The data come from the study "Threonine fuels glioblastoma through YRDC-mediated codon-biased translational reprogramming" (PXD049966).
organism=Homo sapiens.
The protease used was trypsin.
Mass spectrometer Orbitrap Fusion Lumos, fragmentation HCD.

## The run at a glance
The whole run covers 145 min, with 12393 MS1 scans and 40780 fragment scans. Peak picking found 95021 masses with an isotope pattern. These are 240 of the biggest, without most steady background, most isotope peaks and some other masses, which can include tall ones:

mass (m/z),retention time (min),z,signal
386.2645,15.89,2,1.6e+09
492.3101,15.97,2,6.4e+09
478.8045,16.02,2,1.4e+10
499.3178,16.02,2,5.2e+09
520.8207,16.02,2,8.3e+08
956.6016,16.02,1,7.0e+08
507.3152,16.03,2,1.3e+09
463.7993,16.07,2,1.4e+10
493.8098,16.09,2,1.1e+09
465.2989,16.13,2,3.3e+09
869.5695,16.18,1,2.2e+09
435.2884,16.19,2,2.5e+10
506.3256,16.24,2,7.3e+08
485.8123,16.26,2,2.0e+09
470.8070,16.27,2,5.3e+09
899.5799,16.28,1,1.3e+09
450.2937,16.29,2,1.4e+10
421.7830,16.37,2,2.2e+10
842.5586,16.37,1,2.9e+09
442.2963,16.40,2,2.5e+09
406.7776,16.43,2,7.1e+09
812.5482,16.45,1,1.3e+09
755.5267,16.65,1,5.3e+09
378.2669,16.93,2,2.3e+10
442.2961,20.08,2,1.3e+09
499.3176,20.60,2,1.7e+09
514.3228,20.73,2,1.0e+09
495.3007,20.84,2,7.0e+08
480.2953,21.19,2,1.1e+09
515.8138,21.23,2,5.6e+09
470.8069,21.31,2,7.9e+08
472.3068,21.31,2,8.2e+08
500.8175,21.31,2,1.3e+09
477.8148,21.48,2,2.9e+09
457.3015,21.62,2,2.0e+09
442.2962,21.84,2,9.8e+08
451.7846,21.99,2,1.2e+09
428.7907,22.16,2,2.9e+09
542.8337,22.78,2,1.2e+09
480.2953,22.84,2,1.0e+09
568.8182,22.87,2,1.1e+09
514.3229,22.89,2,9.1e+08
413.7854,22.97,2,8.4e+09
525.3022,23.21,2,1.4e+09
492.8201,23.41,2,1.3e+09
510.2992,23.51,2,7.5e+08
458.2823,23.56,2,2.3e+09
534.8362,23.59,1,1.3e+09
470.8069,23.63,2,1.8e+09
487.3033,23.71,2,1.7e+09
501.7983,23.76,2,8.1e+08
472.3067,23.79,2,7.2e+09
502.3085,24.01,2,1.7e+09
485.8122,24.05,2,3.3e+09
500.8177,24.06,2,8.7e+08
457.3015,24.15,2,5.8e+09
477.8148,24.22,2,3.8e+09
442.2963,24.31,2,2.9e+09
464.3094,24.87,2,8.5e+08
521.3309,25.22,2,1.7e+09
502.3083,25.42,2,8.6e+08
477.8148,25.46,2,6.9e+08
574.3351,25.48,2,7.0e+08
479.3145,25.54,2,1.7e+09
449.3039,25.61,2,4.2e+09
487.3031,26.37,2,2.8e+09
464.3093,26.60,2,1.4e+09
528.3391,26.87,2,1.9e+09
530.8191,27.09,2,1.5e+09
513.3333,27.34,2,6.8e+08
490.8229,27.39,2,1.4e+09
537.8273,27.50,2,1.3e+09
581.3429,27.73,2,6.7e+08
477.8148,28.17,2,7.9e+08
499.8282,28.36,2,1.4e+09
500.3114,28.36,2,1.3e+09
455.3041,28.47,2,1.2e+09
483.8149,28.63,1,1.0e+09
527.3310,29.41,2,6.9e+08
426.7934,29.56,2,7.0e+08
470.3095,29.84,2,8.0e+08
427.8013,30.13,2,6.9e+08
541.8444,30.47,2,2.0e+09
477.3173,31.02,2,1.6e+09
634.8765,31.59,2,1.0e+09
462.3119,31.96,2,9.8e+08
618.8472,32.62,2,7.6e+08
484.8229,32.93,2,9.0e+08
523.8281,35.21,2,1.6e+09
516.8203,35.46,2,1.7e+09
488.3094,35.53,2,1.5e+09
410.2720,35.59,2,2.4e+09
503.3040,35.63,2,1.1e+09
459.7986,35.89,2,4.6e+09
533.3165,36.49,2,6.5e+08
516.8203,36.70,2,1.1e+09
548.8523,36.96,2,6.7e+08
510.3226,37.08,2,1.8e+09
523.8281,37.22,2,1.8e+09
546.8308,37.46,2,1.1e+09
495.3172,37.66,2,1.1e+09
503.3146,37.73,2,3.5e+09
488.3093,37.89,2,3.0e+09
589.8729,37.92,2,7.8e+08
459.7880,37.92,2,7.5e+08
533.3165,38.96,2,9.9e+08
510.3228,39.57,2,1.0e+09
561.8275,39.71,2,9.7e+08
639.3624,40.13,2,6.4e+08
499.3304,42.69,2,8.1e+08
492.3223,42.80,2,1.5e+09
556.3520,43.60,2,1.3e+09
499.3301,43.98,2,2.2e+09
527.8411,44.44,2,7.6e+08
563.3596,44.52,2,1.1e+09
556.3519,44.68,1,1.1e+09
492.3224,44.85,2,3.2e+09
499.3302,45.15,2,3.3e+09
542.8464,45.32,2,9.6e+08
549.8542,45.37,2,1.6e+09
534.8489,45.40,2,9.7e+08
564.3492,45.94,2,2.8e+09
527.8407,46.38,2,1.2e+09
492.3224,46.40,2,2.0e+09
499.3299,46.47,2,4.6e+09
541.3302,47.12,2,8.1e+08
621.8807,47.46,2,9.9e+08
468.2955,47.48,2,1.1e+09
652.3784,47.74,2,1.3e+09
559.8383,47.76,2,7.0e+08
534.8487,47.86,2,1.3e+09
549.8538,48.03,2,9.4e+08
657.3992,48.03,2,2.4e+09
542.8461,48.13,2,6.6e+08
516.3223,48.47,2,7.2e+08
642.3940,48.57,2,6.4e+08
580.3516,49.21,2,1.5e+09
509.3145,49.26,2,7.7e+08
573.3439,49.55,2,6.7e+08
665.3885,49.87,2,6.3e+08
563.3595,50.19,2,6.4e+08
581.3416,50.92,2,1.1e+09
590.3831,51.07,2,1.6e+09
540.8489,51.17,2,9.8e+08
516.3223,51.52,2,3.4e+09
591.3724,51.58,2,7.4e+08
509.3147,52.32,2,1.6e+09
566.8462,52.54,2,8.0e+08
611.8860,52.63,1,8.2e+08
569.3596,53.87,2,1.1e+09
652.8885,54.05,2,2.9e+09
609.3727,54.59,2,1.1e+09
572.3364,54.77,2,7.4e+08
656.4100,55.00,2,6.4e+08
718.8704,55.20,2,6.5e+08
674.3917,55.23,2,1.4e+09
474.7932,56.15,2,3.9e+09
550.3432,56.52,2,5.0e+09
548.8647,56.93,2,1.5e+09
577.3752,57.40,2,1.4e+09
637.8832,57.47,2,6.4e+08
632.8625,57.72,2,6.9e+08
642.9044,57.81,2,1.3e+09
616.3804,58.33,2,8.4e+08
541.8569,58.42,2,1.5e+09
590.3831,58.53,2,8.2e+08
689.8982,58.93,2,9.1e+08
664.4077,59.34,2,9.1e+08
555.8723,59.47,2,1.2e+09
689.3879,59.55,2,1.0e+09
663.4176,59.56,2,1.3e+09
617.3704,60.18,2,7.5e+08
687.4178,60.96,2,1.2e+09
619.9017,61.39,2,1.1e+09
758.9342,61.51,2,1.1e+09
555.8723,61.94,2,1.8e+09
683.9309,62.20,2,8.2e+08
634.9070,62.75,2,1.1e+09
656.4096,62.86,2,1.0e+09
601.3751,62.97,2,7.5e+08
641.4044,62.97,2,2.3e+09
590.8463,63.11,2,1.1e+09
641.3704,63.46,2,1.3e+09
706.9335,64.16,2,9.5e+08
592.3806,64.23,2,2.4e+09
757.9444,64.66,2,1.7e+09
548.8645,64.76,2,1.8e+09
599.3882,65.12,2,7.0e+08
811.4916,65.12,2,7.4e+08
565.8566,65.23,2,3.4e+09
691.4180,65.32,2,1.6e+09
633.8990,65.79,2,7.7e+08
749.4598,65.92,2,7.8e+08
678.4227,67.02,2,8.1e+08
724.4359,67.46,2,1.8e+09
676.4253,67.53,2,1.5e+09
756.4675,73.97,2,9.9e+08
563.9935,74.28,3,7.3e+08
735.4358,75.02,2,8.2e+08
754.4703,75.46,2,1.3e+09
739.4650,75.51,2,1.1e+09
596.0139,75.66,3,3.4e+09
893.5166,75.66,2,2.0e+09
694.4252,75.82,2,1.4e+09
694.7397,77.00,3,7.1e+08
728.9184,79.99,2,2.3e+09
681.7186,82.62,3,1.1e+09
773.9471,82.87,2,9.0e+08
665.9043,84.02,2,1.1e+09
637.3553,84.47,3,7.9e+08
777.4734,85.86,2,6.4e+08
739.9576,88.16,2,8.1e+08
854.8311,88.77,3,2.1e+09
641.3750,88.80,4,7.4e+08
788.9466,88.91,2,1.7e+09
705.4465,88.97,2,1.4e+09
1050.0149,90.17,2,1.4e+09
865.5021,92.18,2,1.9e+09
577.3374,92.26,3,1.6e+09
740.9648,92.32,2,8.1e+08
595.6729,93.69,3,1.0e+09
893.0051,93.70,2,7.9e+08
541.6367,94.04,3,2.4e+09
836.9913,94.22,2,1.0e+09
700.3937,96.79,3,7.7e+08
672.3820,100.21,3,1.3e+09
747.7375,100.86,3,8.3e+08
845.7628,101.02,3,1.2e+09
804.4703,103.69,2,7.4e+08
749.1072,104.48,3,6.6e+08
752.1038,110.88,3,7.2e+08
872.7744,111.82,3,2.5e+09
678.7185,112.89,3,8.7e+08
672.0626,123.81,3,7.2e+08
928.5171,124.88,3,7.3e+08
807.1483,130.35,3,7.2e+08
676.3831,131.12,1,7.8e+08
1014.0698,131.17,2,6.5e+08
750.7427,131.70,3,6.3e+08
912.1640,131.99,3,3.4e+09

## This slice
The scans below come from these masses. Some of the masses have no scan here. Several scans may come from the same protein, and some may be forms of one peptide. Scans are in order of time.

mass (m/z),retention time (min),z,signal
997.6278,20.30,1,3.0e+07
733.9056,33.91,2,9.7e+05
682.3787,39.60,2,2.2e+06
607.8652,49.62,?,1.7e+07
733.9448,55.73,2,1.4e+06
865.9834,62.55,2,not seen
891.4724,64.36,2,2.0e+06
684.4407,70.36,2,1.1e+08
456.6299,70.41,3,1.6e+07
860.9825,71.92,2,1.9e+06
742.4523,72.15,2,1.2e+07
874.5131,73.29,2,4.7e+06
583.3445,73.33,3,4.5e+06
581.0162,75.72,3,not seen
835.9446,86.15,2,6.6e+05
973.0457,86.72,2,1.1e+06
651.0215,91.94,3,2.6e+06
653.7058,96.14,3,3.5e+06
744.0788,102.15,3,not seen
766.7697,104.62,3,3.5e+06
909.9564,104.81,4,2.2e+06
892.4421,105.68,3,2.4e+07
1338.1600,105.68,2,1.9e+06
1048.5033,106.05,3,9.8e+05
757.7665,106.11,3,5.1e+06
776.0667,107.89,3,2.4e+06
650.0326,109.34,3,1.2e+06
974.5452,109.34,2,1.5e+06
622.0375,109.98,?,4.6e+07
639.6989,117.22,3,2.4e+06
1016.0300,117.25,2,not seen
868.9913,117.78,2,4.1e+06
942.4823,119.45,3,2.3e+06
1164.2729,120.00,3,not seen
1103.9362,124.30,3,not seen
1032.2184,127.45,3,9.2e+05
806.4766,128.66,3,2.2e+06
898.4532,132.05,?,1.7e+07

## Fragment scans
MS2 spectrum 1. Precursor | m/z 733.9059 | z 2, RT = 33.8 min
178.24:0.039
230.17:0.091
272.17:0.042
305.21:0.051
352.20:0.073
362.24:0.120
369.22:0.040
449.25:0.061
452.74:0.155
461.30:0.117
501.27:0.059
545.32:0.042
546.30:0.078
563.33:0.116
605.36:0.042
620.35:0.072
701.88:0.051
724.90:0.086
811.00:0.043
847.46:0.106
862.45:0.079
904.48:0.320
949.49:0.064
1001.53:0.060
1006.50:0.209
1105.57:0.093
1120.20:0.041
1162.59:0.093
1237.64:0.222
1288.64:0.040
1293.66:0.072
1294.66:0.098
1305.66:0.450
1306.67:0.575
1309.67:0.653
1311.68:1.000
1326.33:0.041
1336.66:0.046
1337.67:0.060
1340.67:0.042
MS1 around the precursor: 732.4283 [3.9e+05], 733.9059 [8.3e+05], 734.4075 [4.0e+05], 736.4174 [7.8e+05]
Interpretation: (+304.21)-GVGSGGQGPPPPR (confidence 0.99)
Marked peaks: 272.17 y2+ | 369.22 y3+ | 563.33 y5+ | 620.35 y6+ | 862.45 y9+ | 949.49 y10+ | 1006.50 y11+ | 1105.57 y12+ | 362.24 b1+ | 461.30 b2+ | 605.36 b4+ | 847.46 b7+ | 904.48 b8+ | 1001.53 b9+ | 352.20 y3-NH3+ | 449.25 y4-NH3+ | 546.30 y5-NH3+ | 724.90 prec-H2O++ | 305.21 intact tag

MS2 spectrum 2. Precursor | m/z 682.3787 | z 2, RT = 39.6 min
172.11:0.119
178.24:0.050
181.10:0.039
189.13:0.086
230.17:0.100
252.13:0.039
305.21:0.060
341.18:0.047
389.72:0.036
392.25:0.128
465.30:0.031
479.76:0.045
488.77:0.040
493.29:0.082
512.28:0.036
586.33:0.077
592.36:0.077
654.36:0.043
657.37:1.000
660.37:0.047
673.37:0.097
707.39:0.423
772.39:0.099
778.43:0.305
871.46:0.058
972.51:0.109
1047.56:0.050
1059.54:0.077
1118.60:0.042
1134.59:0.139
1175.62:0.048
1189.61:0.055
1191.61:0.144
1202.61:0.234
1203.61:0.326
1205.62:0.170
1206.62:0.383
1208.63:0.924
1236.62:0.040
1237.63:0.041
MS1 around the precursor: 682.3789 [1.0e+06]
Interpretation: (+304.21)-STVDAPTAAGR(+14.02) (confidence 0.90)
Marked peaks: 189.13 y1+ | 586.33 y6+ | 657.37 y7+ | 772.39 y8+ | 871.46 y9+ | 972.51 y10+ | 392.25 b1+ | 493.29 b2+ | 592.36 b3+ | 707.39 b4+ | 778.43 b5+ | 1047.56 b8+ | 1118.60 b9+ | 1175.62 b10+ | 172.11 y1-NH3+ | 465.30 a2+ | 673.37 prec-H2O++ | 341.18 internal APTA | 305.21 intact tag

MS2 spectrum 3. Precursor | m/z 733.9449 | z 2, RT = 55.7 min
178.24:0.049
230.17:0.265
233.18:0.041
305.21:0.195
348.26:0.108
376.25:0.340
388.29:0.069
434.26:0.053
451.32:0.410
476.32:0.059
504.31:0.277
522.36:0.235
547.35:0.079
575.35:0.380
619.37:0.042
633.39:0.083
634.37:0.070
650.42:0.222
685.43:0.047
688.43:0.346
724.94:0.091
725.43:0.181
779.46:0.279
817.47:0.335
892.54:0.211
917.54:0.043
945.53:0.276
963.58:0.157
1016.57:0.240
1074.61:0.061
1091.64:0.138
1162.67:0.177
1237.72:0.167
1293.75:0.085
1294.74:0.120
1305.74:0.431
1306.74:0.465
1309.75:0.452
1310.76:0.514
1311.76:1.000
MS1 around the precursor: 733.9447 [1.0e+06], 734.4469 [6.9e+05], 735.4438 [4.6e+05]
Interpretation: (+304.21)-AQALEQAK(+304.21) (confidence 0.99)
Marked peaks: 451.32 y1+ | 522.36 y2+ | 650.42 y3+ | 779.46 y4+ | 892.54 y5+ | 963.58 y6+ | 1091.64 y7+ | 376.25 b1+ | 504.31 b2+ | 575.35 b3+ | 688.43 b4+ | 817.47 b5+ | 945.53 b6+ | 1016.57 b7+ | 633.39 y3-NH3+ | 1074.61 y7-NH3+ | 348.26 a1+ | 476.32 a2+ | 547.35 a3+ | 917.54 a6+ | 724.94 prec-H2O++ | 725.43 prec-NH3++ | 305.21 intact tag

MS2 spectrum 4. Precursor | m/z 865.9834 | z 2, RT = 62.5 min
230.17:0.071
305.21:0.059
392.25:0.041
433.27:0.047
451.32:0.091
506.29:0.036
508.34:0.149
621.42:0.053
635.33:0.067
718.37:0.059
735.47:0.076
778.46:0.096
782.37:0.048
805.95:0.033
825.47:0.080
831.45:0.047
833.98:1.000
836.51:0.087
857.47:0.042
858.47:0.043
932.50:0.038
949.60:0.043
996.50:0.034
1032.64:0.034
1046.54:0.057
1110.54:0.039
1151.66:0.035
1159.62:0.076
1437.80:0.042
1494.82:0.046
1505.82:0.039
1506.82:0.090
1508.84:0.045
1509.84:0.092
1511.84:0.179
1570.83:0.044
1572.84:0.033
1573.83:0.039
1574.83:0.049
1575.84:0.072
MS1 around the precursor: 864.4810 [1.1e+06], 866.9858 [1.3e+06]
Interpretation: (+304.21)-SNEM(+15.99)ITNLGK(+304.21) (confidence 0.99)
Marked peaks: 451.32 y1+ | 508.34 y2+ | 621.42 y3+ | 735.47 y4+ | 836.51 y5+ | 949.60 y6+ | 392.25 b1+ | 506.29 b2+ | 635.33 b3+ | 782.37 b4+ | 996.50 b6+ | 1110.54 b7+ | 1032.64 y7-CH4SO+ | 718.37 b4-CH4SO+ | 831.45 b5-CH4SO+ | 932.50 b6-CH4SO+ | 1046.54 b7-CH4SO+ | 1159.62 b8-CH4SO+ | 833.98 prec-CH4SO++ | 857.47 prec-NH3++ | 305.21 intact tag

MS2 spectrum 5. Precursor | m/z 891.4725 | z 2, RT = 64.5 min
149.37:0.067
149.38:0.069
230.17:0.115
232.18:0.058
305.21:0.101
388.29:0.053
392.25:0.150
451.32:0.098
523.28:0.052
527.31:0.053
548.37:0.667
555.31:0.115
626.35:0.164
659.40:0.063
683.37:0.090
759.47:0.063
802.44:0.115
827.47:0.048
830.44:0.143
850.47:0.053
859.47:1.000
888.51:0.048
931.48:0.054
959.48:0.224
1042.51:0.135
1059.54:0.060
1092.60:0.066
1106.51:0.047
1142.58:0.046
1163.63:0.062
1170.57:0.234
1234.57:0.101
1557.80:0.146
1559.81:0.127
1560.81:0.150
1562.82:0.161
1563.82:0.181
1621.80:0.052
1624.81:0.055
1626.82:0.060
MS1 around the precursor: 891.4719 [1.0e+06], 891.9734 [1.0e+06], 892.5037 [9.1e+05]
Interpretation: (+304.21)-SYAGFEM(+15.99)QPK(+304.21) (confidence 0.99)
Marked peaks: 451.32 y1+ | 548.37 y2+ | 392.25 b1+ | 555.31 b2+ | 626.35 b3+ | 683.37 b4+ | 830.44 b5+ | 959.48 b6+ | 1106.51 b7+ | 1234.57 b8+ | 659.40 y3-NH3+ | 759.47 y4-CH4SO+ | 888.51 y5-CH4SO+ | 1092.60 y7-CH4SO+ | 1163.63 y8-CH4SO+ | 1042.51 b7-CH4SO+ | 1170.57 b8-CH4SO+ | 527.31 a2+ | 802.44 a5+ | 931.48 a6+ | 859.47 prec-CH4SO++ | 305.21 intact tag

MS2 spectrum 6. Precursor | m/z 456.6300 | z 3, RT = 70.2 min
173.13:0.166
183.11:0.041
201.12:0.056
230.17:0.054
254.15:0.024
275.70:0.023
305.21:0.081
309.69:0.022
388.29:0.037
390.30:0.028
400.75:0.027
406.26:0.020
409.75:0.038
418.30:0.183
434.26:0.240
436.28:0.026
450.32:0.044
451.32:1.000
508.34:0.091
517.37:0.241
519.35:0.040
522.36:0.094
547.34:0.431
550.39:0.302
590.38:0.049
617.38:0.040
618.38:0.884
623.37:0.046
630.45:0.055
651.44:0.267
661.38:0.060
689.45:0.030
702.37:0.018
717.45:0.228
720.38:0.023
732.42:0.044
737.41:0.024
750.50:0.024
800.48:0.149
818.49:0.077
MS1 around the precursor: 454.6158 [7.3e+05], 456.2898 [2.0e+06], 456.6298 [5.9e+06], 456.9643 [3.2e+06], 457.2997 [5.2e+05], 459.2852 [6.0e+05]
Interpretation: (+304.21)-EIAVTVK(+304.21) (confidence 0.99)
Marked peaks: 451.32 y1+ | 550.39 y2+ | 275.70 y2++ | 651.44 y3+ | 750.50 y4+ | 434.26 b1+ | 547.34 b2+ | 618.38 b3+ | 717.45 b4+ | 818.49 b5+ | 800.48 b5-H2O+ | 406.26 a1+ | 519.35 a2+ | 590.38 a3+ | 689.45 a4+ | 173.13 internal VT-CO | 183.11 internal VT-H2O | 201.12 internal VT | 305.21 intact tag

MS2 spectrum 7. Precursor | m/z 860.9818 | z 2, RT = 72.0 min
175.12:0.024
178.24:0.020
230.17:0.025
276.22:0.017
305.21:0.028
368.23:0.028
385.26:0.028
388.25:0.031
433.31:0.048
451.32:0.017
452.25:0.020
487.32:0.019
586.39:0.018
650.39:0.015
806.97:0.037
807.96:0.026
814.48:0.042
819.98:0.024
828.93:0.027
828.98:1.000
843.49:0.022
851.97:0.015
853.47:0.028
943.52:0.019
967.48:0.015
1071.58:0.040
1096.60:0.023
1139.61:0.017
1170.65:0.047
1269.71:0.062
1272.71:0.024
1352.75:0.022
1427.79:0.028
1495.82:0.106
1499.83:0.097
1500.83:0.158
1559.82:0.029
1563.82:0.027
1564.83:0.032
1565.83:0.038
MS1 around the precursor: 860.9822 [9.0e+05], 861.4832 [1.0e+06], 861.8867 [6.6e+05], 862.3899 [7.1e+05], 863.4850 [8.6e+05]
Interpretation: (+304.21)-M(+15.99)VVQESQLTPLR (confidence 0.90)
Marked peaks: 175.12 y1+ | 385.26 y3+ | 814.48 y7+ | 943.52 y8+ | 1071.58 y9+ | 1170.65 y10+ | 1269.71 y11+ | 452.25 b1+ | 650.39 b3+ | 368.23 y3-NH3+ | 487.32 b2-CH4SO+ | 586.39 b3-CH4SO+ | 843.49 b5-CH4SO+ | 1272.71 b9-CH4SO+ | 828.98 prec-CH4SO++ | 851.97 prec-H2O++ | 305.21 intact tag

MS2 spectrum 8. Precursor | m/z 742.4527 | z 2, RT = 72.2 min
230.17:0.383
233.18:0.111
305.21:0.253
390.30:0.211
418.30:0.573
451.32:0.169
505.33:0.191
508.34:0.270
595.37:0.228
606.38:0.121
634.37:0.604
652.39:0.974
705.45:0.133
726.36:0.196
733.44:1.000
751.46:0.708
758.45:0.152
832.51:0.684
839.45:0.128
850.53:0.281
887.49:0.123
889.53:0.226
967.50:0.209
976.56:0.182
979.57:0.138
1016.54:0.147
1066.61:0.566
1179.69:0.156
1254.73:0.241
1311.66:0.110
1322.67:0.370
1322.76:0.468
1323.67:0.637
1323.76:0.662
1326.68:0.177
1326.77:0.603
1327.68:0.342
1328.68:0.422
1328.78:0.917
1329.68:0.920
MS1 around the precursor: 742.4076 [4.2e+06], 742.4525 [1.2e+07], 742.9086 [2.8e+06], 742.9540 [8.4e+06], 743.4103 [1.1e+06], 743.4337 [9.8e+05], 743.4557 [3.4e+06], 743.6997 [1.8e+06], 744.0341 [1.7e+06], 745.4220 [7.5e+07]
Interpretation: (+304.21)-LSEVVGSGK(+304.21) (confidence 0.99)
Marked peaks: 451.32 y1+ | 508.34 y2+ | 595.37 y3+ | 652.39 y4+ | 751.46 y5+ | 850.53 y6+ | 979.57 y7+ | 1066.61 y8+ | 418.30 b1+ | 505.33 b2+ | 634.37 b3+ | 733.44 b4+ | 832.51 b5+ | 889.53 b6+ | 976.56 b7+ | 390.30 a1+ | 606.38 a3+ | 705.45 a4+ | 305.21 intact tag

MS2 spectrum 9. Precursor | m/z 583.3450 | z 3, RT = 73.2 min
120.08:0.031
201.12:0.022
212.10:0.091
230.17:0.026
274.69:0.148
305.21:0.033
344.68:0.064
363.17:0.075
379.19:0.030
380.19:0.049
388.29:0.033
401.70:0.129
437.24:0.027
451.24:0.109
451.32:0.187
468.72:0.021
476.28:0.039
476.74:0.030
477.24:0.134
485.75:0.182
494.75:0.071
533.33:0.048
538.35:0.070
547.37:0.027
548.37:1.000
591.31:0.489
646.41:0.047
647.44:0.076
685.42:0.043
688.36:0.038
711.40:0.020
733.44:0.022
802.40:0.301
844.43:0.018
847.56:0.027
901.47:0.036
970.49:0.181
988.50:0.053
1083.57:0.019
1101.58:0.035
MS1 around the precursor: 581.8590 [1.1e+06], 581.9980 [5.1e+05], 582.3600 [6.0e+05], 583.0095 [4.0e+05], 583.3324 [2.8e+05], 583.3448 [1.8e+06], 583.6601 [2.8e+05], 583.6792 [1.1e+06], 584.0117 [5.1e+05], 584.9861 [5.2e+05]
Interpretation: (+304.21)-GNDPNVSLVPK(+304.21) (confidence 0.99)
Marked peaks: 451.32 y1+ | 548.37 y2+ | 274.69 y2++ | 647.44 y3+ | 847.56 y5+ | 476.28 b2+ | 591.31 b3+ | 688.36 b4+ | 802.40 b5+ | 901.47 b6+ | 988.50 b7+ | 1101.58 b8+ | 970.49 b7-H2O+ | 1083.57 b8-H2O+ | 201.12 internal SL | 212.10 internal PN | 305.21 intact tag

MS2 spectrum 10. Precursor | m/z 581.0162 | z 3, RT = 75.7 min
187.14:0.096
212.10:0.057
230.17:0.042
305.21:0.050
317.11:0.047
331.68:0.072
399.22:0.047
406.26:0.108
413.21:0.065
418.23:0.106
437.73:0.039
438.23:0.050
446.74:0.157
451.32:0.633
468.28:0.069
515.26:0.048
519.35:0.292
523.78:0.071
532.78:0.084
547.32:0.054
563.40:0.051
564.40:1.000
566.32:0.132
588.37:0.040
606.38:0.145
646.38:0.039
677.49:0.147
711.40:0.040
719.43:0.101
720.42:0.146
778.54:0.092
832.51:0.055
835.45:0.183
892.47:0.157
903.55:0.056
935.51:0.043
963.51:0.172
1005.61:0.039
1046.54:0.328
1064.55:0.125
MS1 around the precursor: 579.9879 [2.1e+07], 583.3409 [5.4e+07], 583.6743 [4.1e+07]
Interpretation: (+304.21)-TISNDGATILK(+304.21) (confidence 0.99)
Marked peaks: 451.32 y1+ | 564.40 y2+ | 677.49 y3+ | 778.54 y4+ | 406.26 b1+ | 519.35 b2+ | 606.38 b3+ | 720.42 b4+ | 835.45 b5+ | 892.47 b6+ | 963.51 b7+ | 1064.55 b8+ | 588.37 b3-H2O+ | 1046.54 b8-H2O+ | 935.51 a7+ | 317.11 internal SND | 305.21 intact tag

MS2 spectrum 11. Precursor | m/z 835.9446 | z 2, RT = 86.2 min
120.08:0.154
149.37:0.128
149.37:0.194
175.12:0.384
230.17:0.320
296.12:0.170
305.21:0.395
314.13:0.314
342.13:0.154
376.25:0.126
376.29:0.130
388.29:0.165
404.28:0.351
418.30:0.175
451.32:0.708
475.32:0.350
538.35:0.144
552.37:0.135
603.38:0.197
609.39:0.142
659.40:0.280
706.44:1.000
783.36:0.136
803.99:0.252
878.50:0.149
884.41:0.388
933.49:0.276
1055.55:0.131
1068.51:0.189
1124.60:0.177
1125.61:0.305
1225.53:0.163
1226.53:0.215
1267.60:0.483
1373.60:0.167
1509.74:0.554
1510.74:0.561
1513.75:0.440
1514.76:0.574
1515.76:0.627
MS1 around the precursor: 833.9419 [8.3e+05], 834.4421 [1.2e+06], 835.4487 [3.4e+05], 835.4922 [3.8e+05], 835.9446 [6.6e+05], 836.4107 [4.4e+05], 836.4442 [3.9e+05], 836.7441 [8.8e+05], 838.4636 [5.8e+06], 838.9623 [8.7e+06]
Interpretation: (+304.21)-VAQFQFQVEDR (confidence 0.99)
Marked peaks: 175.12 y1+ | 1068.51 y8+ | 1267.60 y10+ | 404.28 b1+ | 475.32 b2+ | 603.38 b3+ | 878.50 b5+ | 376.29 a1+ | 120.08 immonium F | 305.21 intact tag
Probably mixed in: (+304.21)-SC(+57.02)GSSTPDEFPTDIPGTK(+304.21) (3+, m/z 835.42): 451.32 y1+ | 552.37 y2+ | 609.39 y3+ | 706.44 y4+ | 783.36 b5+ | 884.41 b6+ | 1225.53 b9+

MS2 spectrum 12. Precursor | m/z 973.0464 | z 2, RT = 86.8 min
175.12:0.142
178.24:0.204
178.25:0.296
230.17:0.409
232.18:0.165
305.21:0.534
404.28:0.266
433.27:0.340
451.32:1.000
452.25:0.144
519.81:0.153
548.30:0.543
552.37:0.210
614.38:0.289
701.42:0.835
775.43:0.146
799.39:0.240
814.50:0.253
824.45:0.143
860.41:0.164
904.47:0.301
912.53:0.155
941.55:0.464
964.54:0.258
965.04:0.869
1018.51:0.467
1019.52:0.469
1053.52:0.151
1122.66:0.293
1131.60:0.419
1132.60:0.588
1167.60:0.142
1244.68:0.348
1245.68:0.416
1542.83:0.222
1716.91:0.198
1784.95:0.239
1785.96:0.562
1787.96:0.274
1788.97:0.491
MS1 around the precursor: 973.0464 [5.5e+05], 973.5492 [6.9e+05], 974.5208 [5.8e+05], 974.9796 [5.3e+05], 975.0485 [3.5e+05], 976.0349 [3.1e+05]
Interpretation: (+304.21)-QDLNENLISYK(+304.21) (confidence 0.99)
Marked peaks: 451.32 y1+ | 614.38 y2+ | 701.42 y3+ | 814.50 y4+ | 433.27 b1+ | 548.30 b2+ | 775.43 b4+ | 904.47 b5+ | 1018.51 b6+ | 1131.60 b7+ | 1244.68 b8+ | 964.54 prec-NH3++ | 305.21 intact tag | 1019.52 b6+ 13C | 1132.60 b7+ 13C | 1245.68 b8+ 13C

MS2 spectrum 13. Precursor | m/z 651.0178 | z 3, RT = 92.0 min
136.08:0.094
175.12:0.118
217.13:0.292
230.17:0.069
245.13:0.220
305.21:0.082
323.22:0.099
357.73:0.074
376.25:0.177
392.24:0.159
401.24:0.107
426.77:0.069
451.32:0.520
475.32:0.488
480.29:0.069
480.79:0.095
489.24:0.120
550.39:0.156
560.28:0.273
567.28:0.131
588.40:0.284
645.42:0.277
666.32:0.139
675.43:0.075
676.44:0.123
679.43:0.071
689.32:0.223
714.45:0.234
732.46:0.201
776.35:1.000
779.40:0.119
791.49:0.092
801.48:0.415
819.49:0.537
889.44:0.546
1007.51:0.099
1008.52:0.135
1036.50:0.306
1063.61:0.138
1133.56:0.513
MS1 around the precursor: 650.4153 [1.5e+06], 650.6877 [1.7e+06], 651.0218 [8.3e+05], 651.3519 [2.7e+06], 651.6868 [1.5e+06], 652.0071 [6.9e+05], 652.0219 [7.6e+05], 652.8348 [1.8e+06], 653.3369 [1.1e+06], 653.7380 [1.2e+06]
Interpretation: (+304.21)-C(+57.02)SNLLDYTEVK(+304.21) with an M+1 precursor (confidence 0.75)
Marked peaks: 451.32 y1+ | 550.39 y2+ | 679.43 y3+ | 666.32 b3+ | 779.40 b4+ | 1007.51 b6+ | 136.08 immonium Y | 305.21 intact tag | 1008.52 b6+ 13C

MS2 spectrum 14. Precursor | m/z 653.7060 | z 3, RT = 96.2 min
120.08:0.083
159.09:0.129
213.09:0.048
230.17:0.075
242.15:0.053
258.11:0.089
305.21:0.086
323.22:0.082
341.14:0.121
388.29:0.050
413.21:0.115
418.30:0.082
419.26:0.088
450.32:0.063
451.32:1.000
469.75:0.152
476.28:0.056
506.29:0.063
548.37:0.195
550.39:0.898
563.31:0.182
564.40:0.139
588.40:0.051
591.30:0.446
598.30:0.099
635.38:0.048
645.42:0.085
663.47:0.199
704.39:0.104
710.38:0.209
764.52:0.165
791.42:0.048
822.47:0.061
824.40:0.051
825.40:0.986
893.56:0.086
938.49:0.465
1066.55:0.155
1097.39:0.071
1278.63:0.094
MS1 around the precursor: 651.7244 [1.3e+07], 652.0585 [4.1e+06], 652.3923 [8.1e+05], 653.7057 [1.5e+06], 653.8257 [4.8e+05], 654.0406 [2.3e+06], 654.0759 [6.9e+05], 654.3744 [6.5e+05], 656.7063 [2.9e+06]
Interpretation: (+304.21)-NSGFDLQETLVK(+304.21) (confidence 0.99)
Marked peaks: 451.32 y1+ | 550.39 y2+ | 663.47 y3+ | 764.52 y4+ | 893.56 y5+ | 419.26 b1+ | 506.29 b2+ | 563.31 b3+ | 710.38 b4+ | 825.40 b5+ | 938.49 b6+ | 1066.55 b7+ | 1278.63 b9-H2O+ | 242.15 internal LQ | 258.11 internal QE | 120.08 immonium F | 305.21 intact tag

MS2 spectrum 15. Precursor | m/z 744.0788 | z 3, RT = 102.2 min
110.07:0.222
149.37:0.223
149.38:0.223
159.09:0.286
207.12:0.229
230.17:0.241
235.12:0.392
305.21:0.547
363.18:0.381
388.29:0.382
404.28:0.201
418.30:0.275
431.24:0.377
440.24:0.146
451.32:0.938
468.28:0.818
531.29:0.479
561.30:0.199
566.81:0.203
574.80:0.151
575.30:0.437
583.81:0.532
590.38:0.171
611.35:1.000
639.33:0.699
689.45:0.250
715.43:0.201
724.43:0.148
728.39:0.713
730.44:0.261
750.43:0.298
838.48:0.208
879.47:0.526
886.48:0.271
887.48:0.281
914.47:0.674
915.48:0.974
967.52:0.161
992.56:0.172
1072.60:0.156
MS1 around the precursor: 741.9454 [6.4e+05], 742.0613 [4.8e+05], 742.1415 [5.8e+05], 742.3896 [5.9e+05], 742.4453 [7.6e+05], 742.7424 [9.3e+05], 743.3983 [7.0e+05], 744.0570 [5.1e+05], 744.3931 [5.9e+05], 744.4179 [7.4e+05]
Interpretation: (+304.21)-AVSSTELSALENIC(+57.02)K(+304.21) (confidence 0.98)
Marked peaks: 451.32 y1+ | 611.35 y2+ | 724.43 y3+ | 838.48 y4+ | 967.52 y5+ | 750.43 b5+ | 879.47 b6+ | 992.56 b7+ | 305.21 intact tag

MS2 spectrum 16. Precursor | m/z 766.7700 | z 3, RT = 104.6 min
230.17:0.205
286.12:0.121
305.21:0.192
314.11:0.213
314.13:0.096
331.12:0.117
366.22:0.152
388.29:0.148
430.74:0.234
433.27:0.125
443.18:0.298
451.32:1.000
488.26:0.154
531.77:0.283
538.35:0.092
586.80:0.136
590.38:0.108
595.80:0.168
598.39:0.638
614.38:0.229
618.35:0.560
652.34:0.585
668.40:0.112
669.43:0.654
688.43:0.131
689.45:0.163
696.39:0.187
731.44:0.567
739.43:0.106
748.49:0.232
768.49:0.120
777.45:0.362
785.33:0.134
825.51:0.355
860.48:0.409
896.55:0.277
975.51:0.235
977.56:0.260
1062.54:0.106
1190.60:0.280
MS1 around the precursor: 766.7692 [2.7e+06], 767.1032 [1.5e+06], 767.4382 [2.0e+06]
Interpretation: (+304.21)-QGGALEDSQLVAGVAFK(+304.21) (confidence 0.99)
Marked peaks: 451.32 y1+ | 598.39 y2+ | 669.43 y3+ | 768.49 y4+ | 825.51 y5+ | 896.55 y6+ | 433.27 b1+ | 618.35 b4+ | 731.44 b5+ | 860.48 b6+ | 975.51 b7+ | 1062.54 b8+ | 1190.60 b9+ | 331.12 internal DSQ | 305.21 intact tag

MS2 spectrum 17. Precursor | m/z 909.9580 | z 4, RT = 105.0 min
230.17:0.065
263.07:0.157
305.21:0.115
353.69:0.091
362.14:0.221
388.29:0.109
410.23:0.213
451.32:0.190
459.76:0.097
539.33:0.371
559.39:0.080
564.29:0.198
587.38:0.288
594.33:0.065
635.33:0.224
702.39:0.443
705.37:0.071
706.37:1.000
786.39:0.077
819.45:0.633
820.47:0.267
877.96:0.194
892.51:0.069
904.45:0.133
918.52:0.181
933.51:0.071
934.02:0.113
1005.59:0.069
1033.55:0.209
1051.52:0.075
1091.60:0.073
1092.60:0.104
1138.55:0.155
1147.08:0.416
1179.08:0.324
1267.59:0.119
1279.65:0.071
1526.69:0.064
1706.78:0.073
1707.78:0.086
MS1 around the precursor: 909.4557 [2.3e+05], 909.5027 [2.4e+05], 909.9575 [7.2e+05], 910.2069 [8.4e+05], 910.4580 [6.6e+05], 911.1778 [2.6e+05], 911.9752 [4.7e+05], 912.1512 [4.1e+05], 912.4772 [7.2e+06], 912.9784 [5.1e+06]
Interpretation: no confident match
Several fragments fit a peptide of similar m/z: (+304.21)-SGDAAIVDM(+15.99)VPGK(+304.21)PM(+15.99)C(+57.02)VESFSDYPPLGR (4+, m/z 909.71): 539.33 y5+ | 564.29 b3+ | 635.33 b4+ | 702.39 y6+ | 706.37 b5+ | 819.45 b6+ | 904.45 y8+ | 918.52 b7+ | 1033.55 b8+ | 1051.52 y9+ | 1138.55 y10+ | 1267.59 y11+ | 1279.65 b10+ | 1526.69 y13+

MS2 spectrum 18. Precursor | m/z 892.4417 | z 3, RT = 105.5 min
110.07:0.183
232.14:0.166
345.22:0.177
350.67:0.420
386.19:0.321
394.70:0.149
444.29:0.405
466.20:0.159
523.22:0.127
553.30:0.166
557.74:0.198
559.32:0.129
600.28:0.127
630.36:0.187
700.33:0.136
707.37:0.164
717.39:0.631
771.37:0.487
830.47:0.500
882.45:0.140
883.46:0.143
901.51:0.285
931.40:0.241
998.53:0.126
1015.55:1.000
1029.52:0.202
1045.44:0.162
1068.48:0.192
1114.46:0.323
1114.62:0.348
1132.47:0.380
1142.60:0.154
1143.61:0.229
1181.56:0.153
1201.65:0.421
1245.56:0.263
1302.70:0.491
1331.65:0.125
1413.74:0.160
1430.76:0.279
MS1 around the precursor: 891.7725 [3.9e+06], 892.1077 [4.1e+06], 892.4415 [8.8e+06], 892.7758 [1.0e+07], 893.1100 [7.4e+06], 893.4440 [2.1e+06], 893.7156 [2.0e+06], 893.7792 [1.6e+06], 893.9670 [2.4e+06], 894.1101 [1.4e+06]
Interpretation: (+304.21)-TM(+15.99)M(+15.99)AC(+57.02)GGSIQTSVNALSADVLGR (confidence 0.99)
Marked peaks: 232.14 y2+ | 345.22 y3+ | 444.29 y4+ | 559.32 y5+ | 630.36 y6+ | 717.39 y7+ | 830.47 y8+ | 901.51 y9+ | 1015.55 y10+ | 1114.62 y11+ | 1201.65 y12+ | 1302.70 y13+ | 1430.76 y14+ | 553.30 b2+ | 700.33 b3+ | 771.37 b4+ | 931.40 b5+ | 1045.44 b7+ | 1132.47 b8+ | 1245.56 b9+ | 998.53 y10-NH3+ | 1413.74 y14-NH3+ | 707.37 y14-NH3++ | 1068.48 b8-CH4SO+ | 1114.46 b8-H2O+ | 1181.56 b9-CH4SO+

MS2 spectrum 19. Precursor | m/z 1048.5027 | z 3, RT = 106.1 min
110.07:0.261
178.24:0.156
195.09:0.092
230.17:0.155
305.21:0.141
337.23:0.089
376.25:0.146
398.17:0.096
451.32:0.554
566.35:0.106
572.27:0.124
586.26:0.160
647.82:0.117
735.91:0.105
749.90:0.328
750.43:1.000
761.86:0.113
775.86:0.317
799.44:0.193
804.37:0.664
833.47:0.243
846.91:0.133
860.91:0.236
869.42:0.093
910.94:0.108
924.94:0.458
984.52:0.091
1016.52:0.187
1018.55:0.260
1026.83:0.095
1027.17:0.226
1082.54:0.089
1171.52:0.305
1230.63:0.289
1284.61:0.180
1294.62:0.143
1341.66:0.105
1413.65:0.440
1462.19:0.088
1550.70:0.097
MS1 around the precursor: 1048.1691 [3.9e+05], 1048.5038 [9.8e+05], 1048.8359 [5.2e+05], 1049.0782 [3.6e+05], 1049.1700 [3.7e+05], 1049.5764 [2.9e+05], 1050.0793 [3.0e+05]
Interpretation: no peptide assigned

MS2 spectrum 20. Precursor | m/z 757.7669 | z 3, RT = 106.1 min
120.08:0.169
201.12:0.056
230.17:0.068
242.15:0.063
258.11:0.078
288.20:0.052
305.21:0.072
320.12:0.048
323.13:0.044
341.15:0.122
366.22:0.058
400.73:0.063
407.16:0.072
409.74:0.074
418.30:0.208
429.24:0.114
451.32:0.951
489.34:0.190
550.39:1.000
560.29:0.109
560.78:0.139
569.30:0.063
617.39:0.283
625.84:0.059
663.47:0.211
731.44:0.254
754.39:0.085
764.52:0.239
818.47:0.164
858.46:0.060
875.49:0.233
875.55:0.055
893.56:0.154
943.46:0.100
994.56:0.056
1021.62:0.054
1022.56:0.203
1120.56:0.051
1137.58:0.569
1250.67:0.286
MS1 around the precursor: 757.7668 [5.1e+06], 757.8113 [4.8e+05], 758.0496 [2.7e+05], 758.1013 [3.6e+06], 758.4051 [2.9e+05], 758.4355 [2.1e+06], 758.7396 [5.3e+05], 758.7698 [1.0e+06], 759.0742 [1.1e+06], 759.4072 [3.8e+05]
Relative to scan 14, this peptide measures about 312.18 Da heavier. The peaks in common include scan 14's y1+, y2+, y3+, y4+ and y5+. Shifted by that mass: scan 14's b1+ to 731.44 (b4+ here), b2+ to 818.47 (b5+ here), b3+ to 875.49 (b6+ here), b4+ to 1022.56 (b7+ here), b5+ to 1137.58 (b8+ here).
Interpretation: (+304.21)-LAQNSGFDLQETLVK(+304.21) (confidence 0.99)
Marked peaks: 451.32 y1+ | 550.39 y2+ | 663.47 y3+ | 764.52 y4+ | 893.56 y5+ | 1021.62 y6+ | 418.30 b1+ | 489.34 b2+ | 617.39 b3+ | 731.44 b4+ | 818.47 b5+ | 875.49 b6+ | 1022.56 b7+ | 1137.58 b8+ | 1250.67 b9+ | 875.55 y5-H2O+ | 858.46 b6-NH3+ | 1120.56 b8-NH3+ | 994.56 a7+ | 242.15 internal LQ | 258.11 internal QE | 320.12 internal GFD | 407.16 internal SGFD | 120.08 immonium F | 305.21 intact tag

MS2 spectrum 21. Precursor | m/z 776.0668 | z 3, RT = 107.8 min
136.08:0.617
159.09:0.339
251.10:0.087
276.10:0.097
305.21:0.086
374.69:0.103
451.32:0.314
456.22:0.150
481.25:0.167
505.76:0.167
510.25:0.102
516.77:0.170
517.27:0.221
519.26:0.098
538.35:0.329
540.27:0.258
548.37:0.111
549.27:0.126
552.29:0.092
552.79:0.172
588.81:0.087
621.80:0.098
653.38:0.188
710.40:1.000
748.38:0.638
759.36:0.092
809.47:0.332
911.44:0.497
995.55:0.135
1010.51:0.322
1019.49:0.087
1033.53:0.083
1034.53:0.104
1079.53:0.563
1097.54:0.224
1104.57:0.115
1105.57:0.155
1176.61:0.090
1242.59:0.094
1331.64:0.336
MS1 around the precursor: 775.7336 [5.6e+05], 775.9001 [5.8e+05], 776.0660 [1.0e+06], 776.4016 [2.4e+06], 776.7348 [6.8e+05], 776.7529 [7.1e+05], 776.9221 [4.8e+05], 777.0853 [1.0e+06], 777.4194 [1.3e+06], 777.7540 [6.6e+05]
Interpretation: (+304.21)-DVNDYVSYAWVGDSK(+304.21) (confidence 0.99)
Marked peaks: 451.32 y1+ | 538.35 y2+ | 653.38 y3+ | 710.40 y4+ | 809.47 y5+ | 995.55 y6+ | 748.38 b4+ | 911.44 b5+ | 1010.51 b6+ | 1097.54 b7+ | 1331.64 b9+ | 1079.53 b7-H2O+ | 1242.59 b8-H2O+ | 251.10 internal SY | 136.08 immonium Y | 159.09 immonium W | 305.21 intact tag

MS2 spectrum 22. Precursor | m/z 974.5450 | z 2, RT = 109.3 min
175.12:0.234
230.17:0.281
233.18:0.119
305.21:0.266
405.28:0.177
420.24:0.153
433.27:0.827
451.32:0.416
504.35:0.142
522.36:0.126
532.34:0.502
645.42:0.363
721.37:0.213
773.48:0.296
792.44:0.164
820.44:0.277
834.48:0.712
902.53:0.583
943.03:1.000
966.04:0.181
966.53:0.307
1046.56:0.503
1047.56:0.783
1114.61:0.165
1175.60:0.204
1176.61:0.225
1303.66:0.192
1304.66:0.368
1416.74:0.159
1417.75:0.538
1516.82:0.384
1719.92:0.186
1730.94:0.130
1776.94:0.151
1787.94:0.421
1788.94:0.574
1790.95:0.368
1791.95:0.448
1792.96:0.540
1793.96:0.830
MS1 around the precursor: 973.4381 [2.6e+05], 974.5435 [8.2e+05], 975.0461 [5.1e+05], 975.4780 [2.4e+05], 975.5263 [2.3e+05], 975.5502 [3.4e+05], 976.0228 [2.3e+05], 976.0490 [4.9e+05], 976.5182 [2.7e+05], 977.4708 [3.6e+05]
Interpretation: (+304.21)-QVLQEPDFAQSLLR (confidence 0.99)
Marked peaks: 175.12 y1+ | 834.48 y7+ | 1046.56 y9+ | 1175.60 y10+ | 1303.66 y11+ | 1416.74 y12+ | 433.27 b1+ | 532.34 b2+ | 645.42 b3+ | 773.48 b4+ | 902.53 b5+ | 1114.61 b7+ | 405.28 a1+ | 504.35 a2+ | 966.04 prec-NH3++ | 305.21 intact tag | 966.53 prec-NH3++ 13C | 1176.61 y10+ 13C

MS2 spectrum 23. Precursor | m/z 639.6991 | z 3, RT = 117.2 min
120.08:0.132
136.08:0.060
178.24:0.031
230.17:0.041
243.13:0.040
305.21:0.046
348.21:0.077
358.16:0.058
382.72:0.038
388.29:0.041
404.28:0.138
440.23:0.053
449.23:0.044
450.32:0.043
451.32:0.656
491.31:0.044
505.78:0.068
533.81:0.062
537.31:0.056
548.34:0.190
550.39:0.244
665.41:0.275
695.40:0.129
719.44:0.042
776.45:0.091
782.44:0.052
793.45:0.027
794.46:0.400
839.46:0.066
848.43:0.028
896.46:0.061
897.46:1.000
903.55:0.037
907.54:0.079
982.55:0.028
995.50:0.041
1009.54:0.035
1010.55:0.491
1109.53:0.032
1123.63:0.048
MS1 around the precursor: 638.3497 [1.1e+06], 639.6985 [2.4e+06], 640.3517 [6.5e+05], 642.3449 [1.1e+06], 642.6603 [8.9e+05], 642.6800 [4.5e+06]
Interpretation: (+304.21)-VSGFSDLIEDVK(+304.21) (confidence 0.99)
Marked peaks: 451.32 y1+ | 550.39 y2+ | 665.41 y3+ | 794.46 y4+ | 907.54 y5+ | 404.28 b1+ | 491.31 b2+ | 548.34 b3+ | 695.40 b4+ | 782.44 b5+ | 897.46 b6+ | 1010.55 b7+ | 1123.63 b8+ | 776.45 y4-H2O+ | 982.55 a7+ | 243.13 internal IE | 358.16 internal IED | 120.08 immonium F | 305.21 intact tag

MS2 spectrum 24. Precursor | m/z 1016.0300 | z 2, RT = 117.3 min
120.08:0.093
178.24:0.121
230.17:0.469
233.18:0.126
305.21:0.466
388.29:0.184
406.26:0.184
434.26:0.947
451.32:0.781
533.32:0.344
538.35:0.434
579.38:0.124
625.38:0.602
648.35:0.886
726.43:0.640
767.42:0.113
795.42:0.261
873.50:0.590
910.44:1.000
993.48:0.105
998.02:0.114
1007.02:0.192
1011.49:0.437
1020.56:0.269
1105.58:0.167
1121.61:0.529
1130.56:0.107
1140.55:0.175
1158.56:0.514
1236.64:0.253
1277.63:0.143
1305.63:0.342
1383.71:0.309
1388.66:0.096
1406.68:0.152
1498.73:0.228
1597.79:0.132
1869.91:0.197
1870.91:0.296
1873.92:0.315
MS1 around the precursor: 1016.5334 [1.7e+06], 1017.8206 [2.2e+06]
Interpretation: (+304.21)-EVDFDTFFTSSK(+304.21) (confidence 0.99)
Marked peaks: 451.32 y1+ | 538.35 y2+ | 625.38 y3+ | 726.43 y4+ | 873.50 y5+ | 1020.56 y6+ | 1121.61 y7+ | 1236.64 y8+ | 1383.71 y9+ | 1498.73 y10+ | 1597.79 y11+ | 434.26 b1+ | 533.32 b2+ | 648.35 b3+ | 795.42 b4+ | 910.44 b5+ | 1011.49 b6+ | 1158.56 b7+ | 1305.63 b8+ | 1406.68 b9+ | 993.48 b6-H2O+ | 1140.55 b7-H2O+ | 1388.66 b9-H2O+ | 406.26 a1+ | 767.42 a4+ | 1130.56 a7+ | 1277.63 a8+ | 1007.02 prec-H2O++ | 120.08 immonium F | 305.21 intact tag

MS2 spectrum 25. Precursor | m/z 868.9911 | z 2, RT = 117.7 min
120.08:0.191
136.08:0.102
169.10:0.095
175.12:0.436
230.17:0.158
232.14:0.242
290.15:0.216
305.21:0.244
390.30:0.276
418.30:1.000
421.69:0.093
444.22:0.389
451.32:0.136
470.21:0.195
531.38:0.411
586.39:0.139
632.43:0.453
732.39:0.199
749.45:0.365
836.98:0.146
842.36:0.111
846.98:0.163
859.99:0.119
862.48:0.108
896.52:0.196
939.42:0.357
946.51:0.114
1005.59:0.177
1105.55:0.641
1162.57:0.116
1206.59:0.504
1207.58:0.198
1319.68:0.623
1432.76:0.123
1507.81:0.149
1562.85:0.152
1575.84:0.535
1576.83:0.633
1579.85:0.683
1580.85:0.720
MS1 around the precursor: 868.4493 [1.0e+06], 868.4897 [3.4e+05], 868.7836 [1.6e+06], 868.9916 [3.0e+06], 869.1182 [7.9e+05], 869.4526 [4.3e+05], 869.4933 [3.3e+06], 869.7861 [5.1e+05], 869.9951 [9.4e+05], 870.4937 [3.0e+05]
Interpretation: (+304.21)-LITPFELTVEDR (confidence 0.99)
Marked peaks: 175.12 y1+ | 290.15 y2+ | 732.39 y6+ | 1105.55 y9+ | 1206.59 y10+ | 1319.68 y11+ | 418.30 b1+ | 531.38 b2+ | 632.43 b3+ | 1005.59 b6+ | 390.30 a1+ | 859.99 prec-H2O++ | 120.08 immonium F | 305.21 intact tag
Probably mixed in: (+304.21)-IPAYFVTVSDPAVPPGEDPDGR (3+, m/z 868.45): 232.14 y2+ | 444.22 y4+ | 586.39 b3+ | 749.45 b4+ | 842.36 y8+ | 896.52 b5+ | 939.42 y9+

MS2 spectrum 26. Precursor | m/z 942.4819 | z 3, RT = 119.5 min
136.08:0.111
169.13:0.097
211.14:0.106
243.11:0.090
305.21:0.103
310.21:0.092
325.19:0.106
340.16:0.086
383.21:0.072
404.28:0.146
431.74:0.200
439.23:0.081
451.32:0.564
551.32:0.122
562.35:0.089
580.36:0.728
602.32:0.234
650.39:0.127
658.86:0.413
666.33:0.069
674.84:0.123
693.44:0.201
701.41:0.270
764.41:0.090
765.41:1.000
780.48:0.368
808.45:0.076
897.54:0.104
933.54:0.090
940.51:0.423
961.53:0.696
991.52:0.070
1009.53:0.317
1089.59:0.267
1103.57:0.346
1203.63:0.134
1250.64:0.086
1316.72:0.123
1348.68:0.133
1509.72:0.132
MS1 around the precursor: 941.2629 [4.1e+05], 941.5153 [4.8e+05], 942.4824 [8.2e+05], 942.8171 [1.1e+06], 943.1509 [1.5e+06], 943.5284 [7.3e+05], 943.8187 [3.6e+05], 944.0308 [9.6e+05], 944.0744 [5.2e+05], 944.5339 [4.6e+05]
Interpretation: (+304.21)-VM(+15.99)VDPVQNLGDSFYC(+57.02)SIEK(+304.21) (confidence 0.99)
Marked peaks: 451.32 y1+ | 580.36 y2+ | 693.44 y3+ | 780.48 y4+ | 940.51 y5+ | 1103.57 y6+ | 1250.64 y7+ | 1509.72 y10+ | 404.28 b1+ | 551.32 b2+ | 650.39 b3+ | 765.41 b4+ | 961.53 b6+ | 1089.59 b7+ | 1203.63 b8+ | 1316.72 b9+ | 562.35 y2-H2O+ | 701.41 b4-CH4SO+ | 897.54 b6-CH4SO+ | 933.54 a6+ | 243.11 internal QN | 325.19 internal PVQ | 439.23 internal PVQN | 136.08 immonium Y | 305.21 intact tag

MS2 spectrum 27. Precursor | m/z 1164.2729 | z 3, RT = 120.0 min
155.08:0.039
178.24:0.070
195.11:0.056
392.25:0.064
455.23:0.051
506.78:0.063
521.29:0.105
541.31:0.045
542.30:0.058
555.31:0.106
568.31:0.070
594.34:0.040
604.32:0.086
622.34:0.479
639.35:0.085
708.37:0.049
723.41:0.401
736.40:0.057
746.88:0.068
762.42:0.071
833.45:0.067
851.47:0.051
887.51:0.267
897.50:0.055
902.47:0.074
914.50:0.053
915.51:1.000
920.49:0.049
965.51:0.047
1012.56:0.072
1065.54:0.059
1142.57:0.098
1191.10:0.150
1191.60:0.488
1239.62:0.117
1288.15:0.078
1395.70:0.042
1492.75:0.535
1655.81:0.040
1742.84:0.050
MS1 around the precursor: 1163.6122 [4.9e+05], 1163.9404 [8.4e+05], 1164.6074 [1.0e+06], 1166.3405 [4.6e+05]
Interpretation: (+304.21)-SETPPVPPPPPYLASYPGFPENGAPGPPISR with an M+1 precursor (confidence 0.99)
Marked peaks: 723.41 y7+ | 851.47 y9+ | 965.51 y10+ | 1191.60 y12+ | 1395.70 y14+ | 1492.75 y15+ | 746.88 y15++ | 1655.81 y16+ | 1742.84 y17+ | 1142.57 y22++ | 1191.10 y23++ | 1239.62 y24++ | 1288.15 y25++ | 392.25 b1+ | 521.29 b2+ | 622.34 b3+ | 915.51 b6+ | 1012.56 b7+ | 833.45 y9-H2O+ | 604.32 b3-H2O+ | 897.50 b6-H2O+ | 594.34 a3+ | 887.51 a6+ | 155.08 internal PG | 195.11 internal PP | 455.23 internal PPPY | 542.30 internal PPYLA | 568.31 internal PPPYL | 639.35 internal PPPYLA

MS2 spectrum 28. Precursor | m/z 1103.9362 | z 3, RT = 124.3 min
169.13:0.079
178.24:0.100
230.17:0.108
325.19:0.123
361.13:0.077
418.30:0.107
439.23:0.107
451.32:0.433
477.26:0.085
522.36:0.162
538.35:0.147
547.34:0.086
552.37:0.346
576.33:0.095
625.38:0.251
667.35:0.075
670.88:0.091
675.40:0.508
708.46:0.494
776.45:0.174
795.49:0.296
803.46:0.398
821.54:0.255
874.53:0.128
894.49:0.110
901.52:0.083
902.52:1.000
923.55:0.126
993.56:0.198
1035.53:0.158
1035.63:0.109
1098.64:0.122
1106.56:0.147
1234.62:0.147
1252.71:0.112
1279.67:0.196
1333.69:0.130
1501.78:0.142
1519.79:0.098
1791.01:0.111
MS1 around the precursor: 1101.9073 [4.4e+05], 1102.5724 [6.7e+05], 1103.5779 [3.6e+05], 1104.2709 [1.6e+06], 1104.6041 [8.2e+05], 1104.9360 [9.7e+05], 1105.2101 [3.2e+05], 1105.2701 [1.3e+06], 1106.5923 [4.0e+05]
Interpretation: (+304.21)-GDVVTGSDAQVSVPVQTLTDLQGLSSK(+304.21) (confidence 0.99)
Marked peaks: 451.32 y1+ | 538.35 y2+ | 625.38 y3+ | 795.49 y5+ | 923.55 y6+ | 1252.71 y9+ | 1791.01 y14+ | 477.26 b2+ | 576.33 b3+ | 675.40 b4+ | 776.45 b5+ | 1035.53 b8+ | 1106.56 b9+ | 1234.62 b10+ | 1333.69 b11+ | 1519.79 b13+ | 1501.78 b13-H2O+ | 325.19 internal PVQ | 361.13 internal TGSD

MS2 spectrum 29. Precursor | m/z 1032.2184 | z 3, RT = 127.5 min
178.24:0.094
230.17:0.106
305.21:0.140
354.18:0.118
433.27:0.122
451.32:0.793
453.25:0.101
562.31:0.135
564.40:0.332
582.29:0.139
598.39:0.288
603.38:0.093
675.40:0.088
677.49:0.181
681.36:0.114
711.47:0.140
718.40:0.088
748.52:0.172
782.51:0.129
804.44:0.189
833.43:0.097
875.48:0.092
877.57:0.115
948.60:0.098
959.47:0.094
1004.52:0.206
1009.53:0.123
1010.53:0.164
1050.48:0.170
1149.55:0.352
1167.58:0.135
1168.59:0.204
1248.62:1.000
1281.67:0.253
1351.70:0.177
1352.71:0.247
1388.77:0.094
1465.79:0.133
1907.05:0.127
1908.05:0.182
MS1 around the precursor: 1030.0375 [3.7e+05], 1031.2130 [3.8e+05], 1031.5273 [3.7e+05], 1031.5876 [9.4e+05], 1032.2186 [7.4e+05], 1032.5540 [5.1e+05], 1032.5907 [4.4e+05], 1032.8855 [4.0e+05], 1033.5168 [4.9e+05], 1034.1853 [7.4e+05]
Interpretation: (+304.21)-NAIDDGC(+57.02)VVPGAGAVEVAM(+15.99)AEALIK(+304.21) (confidence 0.99)
Marked peaks: 451.32 y1+ | 564.40 y2+ | 677.49 y3+ | 748.52 y4+ | 877.57 y5+ | 948.60 y6+ | 603.38 b3+ | 718.40 b4+ | 833.43 b5+ | 1050.48 b7+ | 1149.55 b8+ | 1248.62 b9+ | 354.18 internal PGAGA | 453.25 internal PGAGAV | 305.21 intact tag
Probably mixed in: (+304.21)-QELEAEYLAIFK(+304.21) (2+, m/z 1031.59): 562.31 b2+ | 598.39 y2+ | 675.40 b3+ | 711.47 y3+ | 782.51 y4+ | 804.44 b4+ | 875.48 b5+ | 1004.52 b6+ | 1167.58 b7+ | 1351.70 b9+

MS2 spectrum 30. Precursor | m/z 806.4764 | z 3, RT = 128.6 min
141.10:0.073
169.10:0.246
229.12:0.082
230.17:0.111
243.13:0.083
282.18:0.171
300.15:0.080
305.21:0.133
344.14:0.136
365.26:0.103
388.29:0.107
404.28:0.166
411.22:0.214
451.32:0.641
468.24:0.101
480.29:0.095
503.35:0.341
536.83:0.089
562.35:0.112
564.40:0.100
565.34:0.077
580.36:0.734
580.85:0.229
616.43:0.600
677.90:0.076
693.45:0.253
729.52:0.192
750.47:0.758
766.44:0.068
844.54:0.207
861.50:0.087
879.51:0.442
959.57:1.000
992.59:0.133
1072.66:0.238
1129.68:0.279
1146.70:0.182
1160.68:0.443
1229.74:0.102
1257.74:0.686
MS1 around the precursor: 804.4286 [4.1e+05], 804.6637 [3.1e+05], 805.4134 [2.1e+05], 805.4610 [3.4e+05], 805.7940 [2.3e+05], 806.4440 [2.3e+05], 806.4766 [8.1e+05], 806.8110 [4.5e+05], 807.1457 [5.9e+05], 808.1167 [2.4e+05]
Interpretation: (+304.21)-VVILDDLGQPALEGIEK(+304.21) (confidence 0.99)
Marked peaks: 451.32 y1+ | 580.36 y2+ | 693.45 y3+ | 750.47 y4+ | 879.51 y5+ | 992.59 y6+ | 1160.68 y8+ | 580.85 y8++ | 404.28 b1+ | 503.35 b2+ | 616.43 b3+ | 729.52 b4+ | 844.54 b5+ | 959.57 b6+ | 1072.66 b7+ | 1129.68 b8+ | 1257.74 b9+ | 562.35 y2-H2O+ | 861.50 y5-H2O+ | 1229.74 a9+ | 141.10 internal PA-CO | 169.10 internal PA | 229.12 internal LD | 243.13 internal LE | 282.18 internal PAL | 300.15 internal LEG | 344.14 internal LDD | 411.22 internal PALE | 468.24 internal PALEG | 305.21 intact tag

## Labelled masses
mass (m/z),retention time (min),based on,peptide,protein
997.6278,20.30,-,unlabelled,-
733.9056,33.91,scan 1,(+304.21)-GVGSGGQGPPPPR,PRRC2A
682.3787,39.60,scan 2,(+304.21)-STVDAPTAAGR(+14.02),CCT7
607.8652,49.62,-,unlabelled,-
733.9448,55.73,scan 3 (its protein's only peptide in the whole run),(+304.21)-AQALEQAK(+304.21),SMOC1 (rests on one peptide)
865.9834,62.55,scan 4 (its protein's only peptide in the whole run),(+304.21)-SNEM(+15.99)ITNLGK(+304.21),TRMT1L (rests on one peptide)
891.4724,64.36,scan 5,(+304.21)-SYAGFEM(+15.99)QPK(+304.21),CCT7
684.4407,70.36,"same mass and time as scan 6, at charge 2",(+304.21)-EIAVTVK(+304.21),CCT7 (or a close relative)
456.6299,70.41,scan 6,(+304.21)-EIAVTVK(+304.21),CCT7 (or a close relative)
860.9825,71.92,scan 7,(+304.21)-M(+15.99)VVQESQLTPLR,FREM2
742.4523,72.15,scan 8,(+304.21)-LSEVVGSGK(+304.21),DBT
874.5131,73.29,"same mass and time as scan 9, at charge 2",(+304.21)-GNDPNVSLVPK(+304.21),PRRC2A
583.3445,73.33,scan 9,(+304.21)-GNDPNVSLVPK(+304.21),PRRC2A
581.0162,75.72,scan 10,(+304.21)-TISNDGATILK(+304.21),CCT7
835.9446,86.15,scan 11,(+304.21)-VAQFQFQVEDR,FREM2
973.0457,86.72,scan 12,(+304.21)-QDLNENLISYK(+304.21),FREM2
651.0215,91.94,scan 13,(+304.21)-C(+57.02)SNLLDYTEVK(+304.21) with an M+1 precursor (uncertain),"FREM2, if the peptide is right"
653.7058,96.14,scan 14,(+304.21)-NSGFDLQETLVK(+304.21),CCT6A
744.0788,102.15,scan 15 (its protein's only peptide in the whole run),(+304.21)-AVSSTELSALENIC(+57.02)K(+304.21),TARS3 (rests on one peptide)
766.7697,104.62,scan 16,(+304.21)-QGGALEDSQLVAGVAFK(+304.21),CCT7
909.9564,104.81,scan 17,unlabelled,-
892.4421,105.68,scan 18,(+304.21)-TM(+15.99)M(+15.99)AC(+57.02)GGSIQTSVNALSADVLGR,CCT7
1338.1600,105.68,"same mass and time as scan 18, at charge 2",(+304.21)-TM(+15.99)M(+15.99)AC(+57.02)GGSIQTSVNALSADVLGR,CCT7
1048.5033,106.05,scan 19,unlabelled,-
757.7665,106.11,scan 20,(+304.21)-LAQNSGFDLQETLVK(+304.21),CCT6A
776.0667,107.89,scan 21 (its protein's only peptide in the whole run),(+304.21)-DVNDYVSYAWVGDSK(+304.21),INPP5K (rests on one peptide)
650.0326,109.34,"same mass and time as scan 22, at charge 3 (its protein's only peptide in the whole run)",(+304.21)-QVLQEPDFAQSLLR,FZD3 (rests on one peptide)
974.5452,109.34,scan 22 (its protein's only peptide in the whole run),(+304.21)-QVLQEPDFAQSLLR,FZD3 (rests on one peptide)
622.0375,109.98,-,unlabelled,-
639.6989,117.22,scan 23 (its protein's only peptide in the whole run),(+304.21)-VSGFSDLIEDVK(+304.21),CHN1 (rests on one peptide)
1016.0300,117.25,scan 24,(+304.21)-EVDFDTFFTSSK(+304.21),FREM2
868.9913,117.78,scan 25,(+304.21)-LITPFELTVEDR,FREM2
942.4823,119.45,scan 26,(+304.21)-VM(+15.99)VDPVQNLGDSFYC(+57.02)SIEK(+304.21),FREM2
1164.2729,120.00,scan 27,(+304.21)-SETPPVPPPPPYLASYPGFPENGAPGPPISR with an M+1 precursor,PRRC2A
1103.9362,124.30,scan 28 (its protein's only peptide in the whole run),(+304.21)-GDVVTGSDAQVSVPVQTLTDLQGLSSK(+304.21),TBC1D5 (rests on one peptide)
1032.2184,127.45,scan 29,(+304.21)-NAIDDGC(+57.02)VVPGAGAVEVAM(+15.99)AEALIK(+304.21),CCT6A
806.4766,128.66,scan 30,(+304.21)-VVILDDLGQPALEGIEK(+304.21),FREM2
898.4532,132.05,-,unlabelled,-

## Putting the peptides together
- Scans 1, 9 and 27: 3 peptides of Protein PRRC2A (PRRC2A, P48634). These scans cover residues 71-81, 823-853 and 905-917 of its 2157 residues.
- Scans 2, 5, 6, 10, 16 and 18: 6 peptides of T-complex protein 1 subunit eta (CCT7, Q99832). These scans cover residues 57-67, 138-144, 201-217, 221-230, 322-344 and 525-535 of its 543 residues. 1 of the peptides could also come from a close relative.
- Scans 7, 11, 12, 24, 25, 26 and 30: 7 peptides of FRAS1-related extracellular matrix protein 2 (FREM2, Q5SZK8). These scans cover residues 711-722, 799-809, 1550-1561, 1595-1605, 2081-2097, 2452-2463 and 2898-2916 of its 3169 residues. Scan 13 may belong here too.
- Scans 14, 20 and 29: 3 peptides of T-complex protein 1 subunit zeta (CCT6A, P40227). These scans cover residues 400-424 and 451-465 of its 531 residues.